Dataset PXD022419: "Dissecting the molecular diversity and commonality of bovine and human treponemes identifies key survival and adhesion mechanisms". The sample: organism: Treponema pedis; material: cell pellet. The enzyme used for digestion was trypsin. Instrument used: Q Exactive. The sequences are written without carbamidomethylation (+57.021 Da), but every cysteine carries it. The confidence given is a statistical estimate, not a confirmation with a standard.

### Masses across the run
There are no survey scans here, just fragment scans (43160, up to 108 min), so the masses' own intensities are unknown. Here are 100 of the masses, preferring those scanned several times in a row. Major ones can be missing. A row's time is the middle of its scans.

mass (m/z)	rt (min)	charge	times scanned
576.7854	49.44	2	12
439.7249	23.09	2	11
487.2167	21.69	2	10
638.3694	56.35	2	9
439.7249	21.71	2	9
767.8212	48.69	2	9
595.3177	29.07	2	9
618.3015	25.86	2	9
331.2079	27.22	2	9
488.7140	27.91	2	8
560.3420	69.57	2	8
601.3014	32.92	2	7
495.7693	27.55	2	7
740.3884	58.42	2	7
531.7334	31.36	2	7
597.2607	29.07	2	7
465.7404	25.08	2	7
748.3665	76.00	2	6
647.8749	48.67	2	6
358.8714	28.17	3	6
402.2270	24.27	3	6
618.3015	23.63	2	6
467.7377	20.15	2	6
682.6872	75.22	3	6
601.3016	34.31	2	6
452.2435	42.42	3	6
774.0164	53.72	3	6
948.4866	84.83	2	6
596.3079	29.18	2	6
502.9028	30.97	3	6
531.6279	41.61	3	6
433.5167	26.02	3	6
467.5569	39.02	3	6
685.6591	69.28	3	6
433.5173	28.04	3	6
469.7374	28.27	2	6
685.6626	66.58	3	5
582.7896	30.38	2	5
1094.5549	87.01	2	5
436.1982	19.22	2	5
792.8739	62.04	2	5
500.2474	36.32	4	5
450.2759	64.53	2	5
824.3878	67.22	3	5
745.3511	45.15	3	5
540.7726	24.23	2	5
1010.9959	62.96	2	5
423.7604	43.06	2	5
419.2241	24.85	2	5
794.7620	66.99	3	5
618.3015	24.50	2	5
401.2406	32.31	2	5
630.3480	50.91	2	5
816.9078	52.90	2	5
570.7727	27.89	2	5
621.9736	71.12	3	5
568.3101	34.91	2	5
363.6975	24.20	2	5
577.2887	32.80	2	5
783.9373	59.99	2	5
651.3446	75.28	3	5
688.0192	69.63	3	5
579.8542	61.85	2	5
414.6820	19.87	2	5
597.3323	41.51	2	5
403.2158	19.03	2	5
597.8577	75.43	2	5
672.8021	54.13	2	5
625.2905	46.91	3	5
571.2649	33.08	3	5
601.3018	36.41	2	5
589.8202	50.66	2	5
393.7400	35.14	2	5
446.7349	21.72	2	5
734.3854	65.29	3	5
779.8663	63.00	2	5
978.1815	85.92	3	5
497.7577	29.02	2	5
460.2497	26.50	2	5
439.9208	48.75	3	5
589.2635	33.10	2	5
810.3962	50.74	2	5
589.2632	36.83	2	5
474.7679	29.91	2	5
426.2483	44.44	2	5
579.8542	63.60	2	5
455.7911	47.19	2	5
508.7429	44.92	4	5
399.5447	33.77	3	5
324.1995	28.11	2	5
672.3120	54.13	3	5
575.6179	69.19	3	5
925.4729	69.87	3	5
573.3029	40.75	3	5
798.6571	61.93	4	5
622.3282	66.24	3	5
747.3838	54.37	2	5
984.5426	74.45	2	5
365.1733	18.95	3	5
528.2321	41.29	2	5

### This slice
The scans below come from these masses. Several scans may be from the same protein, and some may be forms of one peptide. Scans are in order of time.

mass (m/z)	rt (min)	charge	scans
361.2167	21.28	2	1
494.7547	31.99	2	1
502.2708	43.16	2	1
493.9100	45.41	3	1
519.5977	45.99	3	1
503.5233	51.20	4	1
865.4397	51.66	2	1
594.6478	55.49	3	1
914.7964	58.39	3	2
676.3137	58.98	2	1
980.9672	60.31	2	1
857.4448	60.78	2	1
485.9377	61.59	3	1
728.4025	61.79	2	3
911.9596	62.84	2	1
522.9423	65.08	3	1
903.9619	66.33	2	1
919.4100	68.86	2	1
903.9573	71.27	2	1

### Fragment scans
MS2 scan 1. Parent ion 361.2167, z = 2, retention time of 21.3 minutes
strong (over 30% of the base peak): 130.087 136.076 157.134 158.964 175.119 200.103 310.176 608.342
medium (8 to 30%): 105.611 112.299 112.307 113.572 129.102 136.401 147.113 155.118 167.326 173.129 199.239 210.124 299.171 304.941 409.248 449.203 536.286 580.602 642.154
Peak annotations: 147.113 y_1, 310.176 y_2, 200.103 b_3, 299.171 b_4, 129.102 y_1-H2O, 130.087 y_1-NH3, 136.076 Y immonium
Matches: {"AGAVLYK": "low, 55%"}

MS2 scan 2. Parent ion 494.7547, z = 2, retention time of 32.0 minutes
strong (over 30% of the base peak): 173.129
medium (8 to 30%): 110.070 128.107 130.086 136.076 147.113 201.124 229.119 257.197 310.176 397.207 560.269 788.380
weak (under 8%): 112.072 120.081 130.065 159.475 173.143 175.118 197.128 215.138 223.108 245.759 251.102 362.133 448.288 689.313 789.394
Peak annotations: 147.113 y_1, 310.176 y_2, 397.207 y_3, 560.269 y_4, 689.313 y_5, 788.380 y_6, 201.124 b_2, 130.086 y_1-NH3, 173.129 a_2, 223.108 YS-CO internal, 229.119 VE internal, 251.102 YS internal, 136.076 Y immonium
Matches: {"SIVEYSYK": "high, 99%"}

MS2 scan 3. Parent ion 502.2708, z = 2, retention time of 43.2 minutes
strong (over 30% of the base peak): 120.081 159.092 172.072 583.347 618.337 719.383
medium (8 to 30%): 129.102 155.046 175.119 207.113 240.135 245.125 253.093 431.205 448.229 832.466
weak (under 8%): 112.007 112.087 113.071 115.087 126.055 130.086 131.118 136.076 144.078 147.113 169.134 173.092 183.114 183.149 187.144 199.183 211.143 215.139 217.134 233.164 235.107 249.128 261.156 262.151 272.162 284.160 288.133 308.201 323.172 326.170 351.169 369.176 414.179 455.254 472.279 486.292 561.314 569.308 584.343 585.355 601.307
Peak annotations: 175.119 y_1, 262.151 y_2, 448.229 y_3, 561.314 y_4, 618.337 y_5, 719.383 y_6, 832.466 y_7, 172.072 b_2, 245.125 y_2-NH3, 431.205 y_3-NH3, 601.307 y_5-NH3, 155.046 b_2-NH3, 369.176 b_4-NH3, 144.078 a_2, 187.144 LT-CO internal, 215.139 LT internal, 272.162 LTG internal, 112.087 R-NH3 immonium, 159.092 W immonium
Matches: {"GNLTGLWSR": "high, 99%"}

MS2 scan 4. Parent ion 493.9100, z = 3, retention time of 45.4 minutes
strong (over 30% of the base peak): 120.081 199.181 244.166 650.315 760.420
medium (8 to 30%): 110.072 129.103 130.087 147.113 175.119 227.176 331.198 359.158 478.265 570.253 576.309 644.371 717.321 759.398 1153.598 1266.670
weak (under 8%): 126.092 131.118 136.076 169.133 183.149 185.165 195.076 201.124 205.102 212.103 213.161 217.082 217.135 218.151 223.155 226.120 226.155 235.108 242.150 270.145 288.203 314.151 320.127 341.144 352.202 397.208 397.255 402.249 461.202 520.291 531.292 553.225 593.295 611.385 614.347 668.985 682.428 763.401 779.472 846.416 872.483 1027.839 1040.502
Peak annotations: 147.113 y_1, 244.166 y_2, 331.198 y_3, 478.265 y_4, 593.295 y_5, 650.315 y_6, 763.401 y_7, 359.158 b_3, 570.253 b_5, 717.321 b_6, 129.103 y_1-H2O, 130.087 y_1-NH3, 226.155 y_2-H2O, 226.120 b_2-H2O, 341.144 b_3-H2O, 553.225 b_5-NH3, 212.103 PN internal, 235.108 FS internal, 320.127 GDF internal, 120.081 F immonium
Matches: {"KDDPNFLGDFSPK": "high, 99%"}
Further peaks fit a co-eluting peptide: IIDLENIR (2+, m/z 493.29): 175.119 y_1, 227.176 b_2, 288.203 y_2, 402.249 y_3, 531.292 y_4, 644.371 y_5, 759.398 y_6, 872.483 y_7

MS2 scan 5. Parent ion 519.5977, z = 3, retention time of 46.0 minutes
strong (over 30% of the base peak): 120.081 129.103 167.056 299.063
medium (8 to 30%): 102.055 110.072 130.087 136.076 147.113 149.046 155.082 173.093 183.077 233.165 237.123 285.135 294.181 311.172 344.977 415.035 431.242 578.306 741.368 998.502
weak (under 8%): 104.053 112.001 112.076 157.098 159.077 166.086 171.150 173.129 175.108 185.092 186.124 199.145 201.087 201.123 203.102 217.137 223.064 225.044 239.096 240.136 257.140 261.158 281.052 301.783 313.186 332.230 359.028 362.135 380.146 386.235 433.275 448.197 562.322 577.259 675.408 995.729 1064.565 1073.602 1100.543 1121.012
Peak annotations: 147.113 y_1, 294.181 y_2, 431.242 y_3, 578.306 y_4, 741.368 y_5, 998.502 y_8, 201.087 b_2, 129.103 y_1-H2O, 130.087 y_1-NH3, 183.077 b_2-H2O, 102.055 a_1, 173.093 a_2, 448.197 YFH internal, 110.072 H immonium, 120.081 F immonium, 136.076 Y immonium
Matches: {"EAGVTTGSLYFHFK": "high, 98%"}

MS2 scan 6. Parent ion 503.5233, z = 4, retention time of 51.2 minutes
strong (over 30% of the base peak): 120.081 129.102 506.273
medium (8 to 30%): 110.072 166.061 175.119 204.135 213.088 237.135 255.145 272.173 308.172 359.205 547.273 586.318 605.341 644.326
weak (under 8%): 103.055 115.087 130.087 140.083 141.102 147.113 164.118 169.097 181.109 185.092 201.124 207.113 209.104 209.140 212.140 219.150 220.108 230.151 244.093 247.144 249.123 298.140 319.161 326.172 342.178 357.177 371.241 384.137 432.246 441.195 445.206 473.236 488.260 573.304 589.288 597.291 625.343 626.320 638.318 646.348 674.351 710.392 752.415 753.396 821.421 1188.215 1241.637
Peak annotations: 175.119 y_1, 272.173 y_2, 359.205 y_3, 506.273 y_4, 605.341 y_5, 752.415 y_6, 230.151 b_2, 473.236 b_4, 586.318 b_5, 255.145 y_2-NH3, 342.178 y_3-NH3, 488.260 y_4-H2O, 212.140 b_2-H2O, 141.102 PA-CO internal, 169.097 PA internal, 185.092 SP internal, 219.150 FV-CO internal, 244.093 NE internal, 247.144 FV internal, 249.123 FT internal, 298.140 PAE internal, 357.177 NEI internal, 445.206 PAEF internal, 120.081 F immonium
Matches: {"TKNEIKPAEFTFVFSPR": "high, 98%"}

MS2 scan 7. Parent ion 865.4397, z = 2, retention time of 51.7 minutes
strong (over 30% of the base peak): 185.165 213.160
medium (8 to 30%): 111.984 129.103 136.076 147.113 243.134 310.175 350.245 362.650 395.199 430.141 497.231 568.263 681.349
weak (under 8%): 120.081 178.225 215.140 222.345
Peak annotations: 147.113 y_1, 310.175 y_2, 568.263 y_4, 681.349 y_5, 213.160 b_2, 129.103 y_1-H2O, 185.165 a_2, 215.140 IE-CO internal, 243.134 IE internal, 136.076 Y immonium
Matches: {"VIIEGM[Oxidation]NLYIEEYK": "fairly high, 90%"}

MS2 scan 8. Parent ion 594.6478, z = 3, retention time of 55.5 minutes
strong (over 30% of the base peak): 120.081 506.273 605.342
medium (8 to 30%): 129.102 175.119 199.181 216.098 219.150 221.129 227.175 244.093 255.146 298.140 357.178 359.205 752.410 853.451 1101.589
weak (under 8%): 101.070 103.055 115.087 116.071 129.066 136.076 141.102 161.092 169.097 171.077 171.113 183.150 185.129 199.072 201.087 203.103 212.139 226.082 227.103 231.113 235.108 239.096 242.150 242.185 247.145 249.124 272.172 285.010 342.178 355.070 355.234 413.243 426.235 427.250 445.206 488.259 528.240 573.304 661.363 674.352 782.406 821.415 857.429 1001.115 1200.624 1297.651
Compared with scan 6, the neutral mass is about 229.14 Da lighter. Shared peaks include scan 6's y_1, y_2, y_3, y_4, y_5 and y_6. Moved by the same mass: that scan's b_4 to 244.093 (b_2 here), b_5 to 357.178 (b_3 here).
Peak annotations: 175.119 y_1, 272.172 y_2, 359.205 y_3, 506.273 y_4, 605.342 y_5, 752.410 y_6, 853.451 y_7, 1297.651 y_11, 244.093 b_2, 357.178 b_3, 782.406 b_7, 255.146 y_2-NH3, 342.178 y_3-NH3, 488.259 y_4-H2O, 226.082 b_2-H2O, 216.098 a_2, 141.102 PA-CO internal, 169.097 PA internal, 201.087 AE internal, 219.150 FV-CO internal, 221.129 FT-CO internal, 231.113 FT-H2O internal, 235.108 FS internal, 242.185 IK internal, 247.145 FV internal, 249.124 FT internal, 298.140 PAE internal, 426.235 KPAE internal, 445.206 PAEF internal, 120.081 F immonium
Matches: {"NEIKPAEFTFVFSPR": "high, 99%"}

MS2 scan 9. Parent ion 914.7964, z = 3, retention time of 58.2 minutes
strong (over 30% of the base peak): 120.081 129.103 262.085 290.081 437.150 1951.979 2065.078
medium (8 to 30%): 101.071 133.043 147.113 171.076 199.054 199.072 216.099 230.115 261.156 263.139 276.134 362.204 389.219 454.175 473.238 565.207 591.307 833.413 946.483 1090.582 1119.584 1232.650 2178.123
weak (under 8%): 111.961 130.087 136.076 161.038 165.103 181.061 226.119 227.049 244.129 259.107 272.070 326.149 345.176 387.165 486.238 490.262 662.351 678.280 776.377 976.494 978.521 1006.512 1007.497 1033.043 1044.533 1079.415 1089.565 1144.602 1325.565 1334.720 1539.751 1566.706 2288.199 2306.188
Peak annotations: 147.113 y_1, 261.156 y_2, 362.204 y_3, 490.262 y_4, 591.307 y_5, 662.351 y_6, 776.377 y_7, 833.413 y_8, 946.483 y_9, 1951.979 y_17, 976.494 y_17++, 2065.078 y_18, 1033.043 y_18++, 2178.123 y_19, 1089.565 y_19++, 2306.188 y_20, 290.081 b_2, 437.150 b_3, 565.207 b_4, 678.280 b_5, 129.103 y_1-H2O, 130.087 y_1-NH3, 244.129 y_2-NH3, 345.176 y_3-NH3, 473.238 y_4-NH3, 2288.199 y_20-H2O, 1144.602 y_20-H2O++, 272.070 b_2-H2O, 133.043 a_1, 262.085 a_2, 216.099 TN internal, 230.115 TQ internal, 276.134 FQ internal, 389.219 FQL internal, 486.238 TNNR internal, 101.071 Q immonium, 120.081 F immonium, 136.076 Y immonium
Matches: {"CEFQLITNNRPYFILGNATQTNK": "high, 99%"}

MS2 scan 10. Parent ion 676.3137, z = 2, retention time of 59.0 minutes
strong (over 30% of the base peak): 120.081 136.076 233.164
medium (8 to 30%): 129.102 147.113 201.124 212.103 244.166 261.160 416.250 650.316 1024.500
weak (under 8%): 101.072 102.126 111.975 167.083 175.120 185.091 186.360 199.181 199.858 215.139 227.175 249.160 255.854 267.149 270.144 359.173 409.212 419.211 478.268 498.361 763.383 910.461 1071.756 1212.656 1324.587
Against scan 4, the neutral mass is about 128.10 Da lighter. Shared peaks include scan 4's y_1, y_2, y_4, y_6 and y_7.
Peak annotations: 147.113 y_1, 244.166 y_2, 478.268 y_4, 650.316 y_6, 763.383 y_7, 910.461 y_8, 1024.500 y_9, 129.102 y_1-H2O, 359.173 PNF internal, 120.081 F immonium
Matches: {"DDPNFLGDFSPK": "high, 99%"}

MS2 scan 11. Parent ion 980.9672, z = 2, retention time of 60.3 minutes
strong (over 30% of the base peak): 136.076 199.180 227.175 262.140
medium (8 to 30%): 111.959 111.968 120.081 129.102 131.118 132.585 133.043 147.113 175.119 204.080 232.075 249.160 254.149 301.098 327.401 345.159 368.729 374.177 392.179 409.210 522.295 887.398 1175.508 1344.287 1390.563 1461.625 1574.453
Peak annotations: 147.113 y_1, 262.140 y_2, 409.210 y_3, 522.295 y_4, 887.398 y_7, 1461.625 y_13, 227.175 b_2, 129.102 y_1-H2O, 392.179 y_3-NH3, 199.180 a_2, 204.080 CA-CO internal, 232.075 CA internal, 345.159 LCA internal, 120.081 F immonium, 133.043 C(cam) immonium, 136.076 Y immonium
Matches: {"LLLCASEGTEYSDLFDK": "fairly high, 90%"}

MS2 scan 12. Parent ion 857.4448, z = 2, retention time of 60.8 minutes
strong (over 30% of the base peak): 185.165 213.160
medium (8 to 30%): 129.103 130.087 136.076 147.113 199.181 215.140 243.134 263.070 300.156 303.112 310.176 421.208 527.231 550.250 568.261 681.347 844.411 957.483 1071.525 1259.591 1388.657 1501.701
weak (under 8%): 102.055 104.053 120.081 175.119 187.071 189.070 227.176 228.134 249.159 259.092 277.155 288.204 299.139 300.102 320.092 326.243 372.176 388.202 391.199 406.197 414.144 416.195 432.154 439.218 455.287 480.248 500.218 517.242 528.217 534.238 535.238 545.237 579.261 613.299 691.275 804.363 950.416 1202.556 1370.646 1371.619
Compared with scan 7, the neutral mass is about 15.99 Da lighter. Recurring here: that scan's b_2, y_1, y_2, y_4 and y_5.
Peak annotations: 147.113 y_1, 310.176 y_2, 439.218 y_3, 568.261 y_4, 681.347 y_5, 844.411 y_6, 957.483 y_7, 1071.525 y_8, 1259.591 y_10, 1388.657 y_11, 1501.701 y_12, 213.160 b_2, 326.243 b_3, 455.287 b_4, 129.103 y_1-H2O, 130.087 y_1-NH3, 421.208 y_3-H2O, 550.250 y_4-H2O, 1370.646 y_11-H2O, 1371.619 y_11-NH3, 185.165 a_2, 187.071 EG internal, 189.070 GM internal, 199.181 II-CO internal, 215.140 IE-CO internal, 227.176 II internal, 228.134 NL internal, 243.134 IE internal, 249.159 LY-CO internal, 259.092 EE internal, 277.155 LY internal, 300.156 IEG internal, 303.112 GMN internal, 372.176 IEE internal, 391.199 NLY internal, 406.197 YIE internal, 416.195 GMNL internal, 432.154 EGMN internal, 535.238 YIEE internal, 102.055 E immonium, 104.053 M immonium, 136.076 Y immonium
Matches: {"VIIEGMNLYIEEYK": "high, 99%"}

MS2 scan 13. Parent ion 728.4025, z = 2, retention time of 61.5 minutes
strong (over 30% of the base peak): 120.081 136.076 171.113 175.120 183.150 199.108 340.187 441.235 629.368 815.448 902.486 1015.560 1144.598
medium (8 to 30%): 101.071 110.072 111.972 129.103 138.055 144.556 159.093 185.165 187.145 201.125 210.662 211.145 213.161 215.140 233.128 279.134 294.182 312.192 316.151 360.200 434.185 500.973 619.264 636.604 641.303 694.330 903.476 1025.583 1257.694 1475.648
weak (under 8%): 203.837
Peak annotations: 175.120 y_1, 360.200 y_4, 629.368 y_7, 815.448 y_8, 902.486 y_9, 1015.560 y_10, 1144.598 y_11, 1257.694 y_12, 199.108 b_2, 312.192 b_3, 441.235 b_4, 294.182 b_3-H2O, 171.113 a_2, 183.150 PI-CO internal, 185.165 VL-CO internal, 201.125 LS internal, 211.145 PI internal, 213.161 VL internal, 340.187 PIE internal, 159.093 W immonium
Matches: {"TPIELSWGVLGAGR": "high, 99%"}

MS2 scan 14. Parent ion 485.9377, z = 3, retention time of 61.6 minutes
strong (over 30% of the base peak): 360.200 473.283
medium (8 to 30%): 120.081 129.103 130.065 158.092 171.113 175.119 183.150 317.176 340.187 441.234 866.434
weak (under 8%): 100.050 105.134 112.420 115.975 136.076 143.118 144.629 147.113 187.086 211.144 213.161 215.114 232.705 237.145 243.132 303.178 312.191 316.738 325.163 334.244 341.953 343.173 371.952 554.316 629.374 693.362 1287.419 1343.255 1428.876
Same neutral mass as scan 13, in a different charge state and at about the same time. The peaks in common include scan 13's b_3, b_4, y_1, y_4 and y_7.
Peak annotations: 175.119 y_1, 303.178 y_3, 360.200 y_4, 473.283 y_5, 237.145 y_5++, 629.374 y_7, 312.191 b_3, 441.234 b_4, 554.316 b_5, 158.092 y_1-NH3, 215.114 y_2-NH3, 343.173 y_4-NH3, 866.434 b_8-H2O, 171.113 a_2, 183.150 PI-CO internal, 211.144 PI internal, 213.161 VL internal, 243.132 IE internal, 340.187 PIE internal
Matches: {"TPIELSWGVLGAGR": "high, 99%"}

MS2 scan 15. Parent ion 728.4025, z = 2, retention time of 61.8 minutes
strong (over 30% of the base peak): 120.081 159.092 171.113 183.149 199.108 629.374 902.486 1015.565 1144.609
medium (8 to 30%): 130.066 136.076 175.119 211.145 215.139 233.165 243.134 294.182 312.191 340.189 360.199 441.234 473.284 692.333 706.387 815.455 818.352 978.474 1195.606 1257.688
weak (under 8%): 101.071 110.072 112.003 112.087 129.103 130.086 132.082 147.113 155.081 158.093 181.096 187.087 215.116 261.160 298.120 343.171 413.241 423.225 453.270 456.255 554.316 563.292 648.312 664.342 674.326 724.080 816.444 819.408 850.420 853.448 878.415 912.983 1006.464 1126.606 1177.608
The same precursor as scan 13 and at about the same time. The peaks in common include scan 13's y_1, y_4, y_7, y_8, y_9, y_10, y_11 and y_12.
Peak annotations: 175.119 y_1, 360.199 y_4, 473.284 y_5, 629.374 y_7, 815.455 y_8, 902.486 y_9, 1015.565 y_10, 1144.609 y_11, 1257.688 y_12, 199.108 b_2, 312.191 b_3, 441.234 b_4, 554.316 b_5, 158.093 y_1-NH3, 215.116 y_2-NH3, 343.171 y_4-NH3, 456.255 y_5-NH3, 1126.606 y_11-H2O, 181.096 b_2-H2O, 294.182 b_3-H2O, 423.225 b_4-H2O, 171.113 a_2, 413.241 a_4, 183.149 PI-CO internal, 211.145 PI internal, 215.139 IE-CO internal, 243.134 IE internal, 340.189 PIE internal, 453.270 PIEL internal, 112.087 R-NH3 immonium, 159.092 W immonium
Matches: {"TPIELSWGVLGAGR": "high, 99%"}

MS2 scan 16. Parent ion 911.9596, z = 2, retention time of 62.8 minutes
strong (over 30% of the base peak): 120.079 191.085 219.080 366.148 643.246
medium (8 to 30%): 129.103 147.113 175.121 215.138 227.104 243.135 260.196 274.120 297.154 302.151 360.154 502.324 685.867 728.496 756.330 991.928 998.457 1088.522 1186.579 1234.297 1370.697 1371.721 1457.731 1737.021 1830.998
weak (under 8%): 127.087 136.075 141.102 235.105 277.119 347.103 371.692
Peak annotations: 147.113 y_1, 260.196 y_2, 502.324 y_4, 728.496 y_6, 685.867 y_12++, 219.080 b_2, 366.148 b_3, 129.103 y_1-H2O, 302.151 b_3-CH4SO, 191.085 a_2, 215.138 IE-CO internal, 235.105 FS internal, 243.135 IE internal, 297.154 PAQ internal, 347.103 CAD internal, 643.246 PAQCAD internal, 120.079 F immonium
Matches: {"M[Oxidation]AFSPAQCADIIEILK": "fairly high, 90%"}

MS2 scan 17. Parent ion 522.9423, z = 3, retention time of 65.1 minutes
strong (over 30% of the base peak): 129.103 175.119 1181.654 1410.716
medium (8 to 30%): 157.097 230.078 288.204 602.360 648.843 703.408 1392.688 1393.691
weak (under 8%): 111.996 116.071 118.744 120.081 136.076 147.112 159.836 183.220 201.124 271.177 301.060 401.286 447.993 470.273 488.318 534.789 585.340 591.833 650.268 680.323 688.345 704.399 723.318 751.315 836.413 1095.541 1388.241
Peak annotations: none
Matches: unknown

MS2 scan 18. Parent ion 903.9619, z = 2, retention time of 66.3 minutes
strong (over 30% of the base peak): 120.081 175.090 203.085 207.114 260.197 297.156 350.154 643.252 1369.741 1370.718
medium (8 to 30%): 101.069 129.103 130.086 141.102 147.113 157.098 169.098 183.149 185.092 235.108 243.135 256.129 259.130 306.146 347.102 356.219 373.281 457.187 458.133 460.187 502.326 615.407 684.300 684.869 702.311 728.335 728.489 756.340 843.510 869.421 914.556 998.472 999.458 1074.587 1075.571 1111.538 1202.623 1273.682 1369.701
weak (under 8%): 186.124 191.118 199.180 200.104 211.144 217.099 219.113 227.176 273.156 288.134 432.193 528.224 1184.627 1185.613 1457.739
Against scan 16, this peptide measures about 16.00 Da lighter. Shared peaks include that scan's y_1, y_2, y_4 and y_6. Moved by the same mass: that scan's b_2 to 203.085, b_3 to 350.154.
Peak annotations: 147.113 y_1, 260.197 y_2, 373.281 y_3, 502.326 y_4, 615.407 y_5, 728.489 y_6, 914.556 y_8, 1074.587 y_9, 1273.682 y_11, 203.085 b_2, 350.154 b_3, 129.103 y_1-H2O, 130.086 y_1-NH3, 1184.627 y_10-H2O, 1185.613 y_10-NH3, 175.090 a_2, 141.102 PA-CO internal, 157.098 SP-CO internal, 169.098 PA internal, 185.092 SP internal, 191.118 AF-CO internal, 199.180 II-CO internal, 200.104 AQ internal, 207.114 FS-CO internal, 217.099 FS-H2O internal, 219.113 AF internal, 227.176 II internal, 235.108 FS internal, 243.135 IE internal, 256.129 SPA internal, 288.134 AFS-H2O internal, 297.156 PAQ internal, 306.146 AFS internal, 347.102 CAD internal, 356.219 IIE internal, 457.187 PAQC internal, 460.187 CADI internal, 528.224 PAQCA internal, 643.252 PAQCAD internal, 101.069 Q immonium, 120.081 F immonium
Matches: {"MAFSPAQCADIIEILK": "high, 99%"}

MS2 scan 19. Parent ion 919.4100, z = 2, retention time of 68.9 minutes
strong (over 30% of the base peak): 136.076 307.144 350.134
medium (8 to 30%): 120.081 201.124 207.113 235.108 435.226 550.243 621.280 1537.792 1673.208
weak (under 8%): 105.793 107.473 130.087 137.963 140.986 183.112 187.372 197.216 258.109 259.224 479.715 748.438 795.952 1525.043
Peak annotations: 307.144 y_2, 550.243 y_4, 621.280 y_5, 235.108 b_2, 350.134 b_3, 130.087 y_1-NH3, 207.113 a_2, 183.112 IS-H2O internal, 201.124 IS internal, 258.109 EAG internal, 120.081 F immonium, 136.076 Y immonium
Matches: {"YADLISDFYEAGWCK": "fairly high, 90%"}

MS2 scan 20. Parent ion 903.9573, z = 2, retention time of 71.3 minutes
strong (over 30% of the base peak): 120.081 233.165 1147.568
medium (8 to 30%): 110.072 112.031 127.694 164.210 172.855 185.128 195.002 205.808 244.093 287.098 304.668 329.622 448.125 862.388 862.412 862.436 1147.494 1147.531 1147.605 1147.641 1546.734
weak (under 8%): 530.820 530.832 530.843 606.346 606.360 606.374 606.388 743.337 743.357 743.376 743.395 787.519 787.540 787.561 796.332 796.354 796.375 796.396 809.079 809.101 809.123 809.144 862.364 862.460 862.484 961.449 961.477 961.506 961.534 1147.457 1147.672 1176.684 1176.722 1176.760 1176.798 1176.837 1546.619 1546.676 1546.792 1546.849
Peak annotations: 862.436 y_7, 961.506 y_8, 1147.568 y_9, 1546.734 y_13, 743.376 y_6-H2O, 233.165 a_2, 287.098 GDN internal, 120.081 F immonium
Matches: {"FLGDNIWVTLTEENR": "fairly high, 90%"}

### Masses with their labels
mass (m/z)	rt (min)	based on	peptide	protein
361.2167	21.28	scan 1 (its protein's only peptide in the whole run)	AGAVLYK (uncertain)	beta-N-acetylhexosaminidase (A0A1H9I1T5), if the peptide is right (rests on one peptide)
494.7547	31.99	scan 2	SIVEYSYK	TetR family transcriptional regulator (S5ZY74)
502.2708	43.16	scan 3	GNLTGLWSR	yoeB
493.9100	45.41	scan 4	KDDPNFLGDFSPK	Lipoprotein (S5ZXH5)
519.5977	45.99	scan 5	EAGVTTGSLYFHFK	TetR family transcriptional regulator (S5ZY74)
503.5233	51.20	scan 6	TKNEIKPAEFTFVFSPR	Lipoprotein (S5ZXH5)
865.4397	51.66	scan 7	VIIEGM[Oxidation]NLYIEEYK	Lipoprotein (S5ZXH5)
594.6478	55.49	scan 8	NEIKPAEFTFVFSPR	Lipoprotein (S5ZXH5)
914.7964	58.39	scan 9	CEFQLITNNRPYFILGNATQTNK	Lipoprotein (S5ZXH5)
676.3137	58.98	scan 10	DDPNFLGDFSPK	Lipoprotein (S5ZXH5)
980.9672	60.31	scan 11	LLLCASEGTEYSDLFDK	TetR family transcriptional regulator (S5ZY74)
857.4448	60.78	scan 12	VIIEGMNLYIEEYK	Lipoprotein (S5ZXH5)
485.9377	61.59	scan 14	TPIELSWGVLGAGR	Lipoprotein (S5ZXH5)
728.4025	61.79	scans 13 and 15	TPIELSWGVLGAGR	Lipoprotein (S5ZXH5)
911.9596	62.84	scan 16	M[Oxidation]AFSPAQCADIIEILK	Lipoprotein (S5ZXH5)
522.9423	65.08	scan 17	no label	-
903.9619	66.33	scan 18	MAFSPAQCADIIEILK	Lipoprotein (S5ZXH5)
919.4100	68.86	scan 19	YADLISDFYEAGWCK	TetR family transcriptional regulator (S5ZY74)
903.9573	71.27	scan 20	FLGDNIWVTLTEENR	Lipoprotein (S5ZXH5)

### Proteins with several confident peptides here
- Scans 2, 5, 11 and 19: 4 peptides of TetR family transcriptional regulator (TPE_0472, S5ZY74, Treponema pedis). These scans cover residues 46-59, 108-115, 122-138 and 196-210 of its 219 residues.
- Scans 4, 6, 7, 8, 9, 10, 12, 13, 14, 15, 16, 18 and 20: 9 peptides of Lipoprotein (TPE_2738, S5ZXH5, Treponema pedis). These scans cover residues 27-39, 52-68, 78-92, 94-107, 125-138, 146-168 and 178-193 of its 242 residues.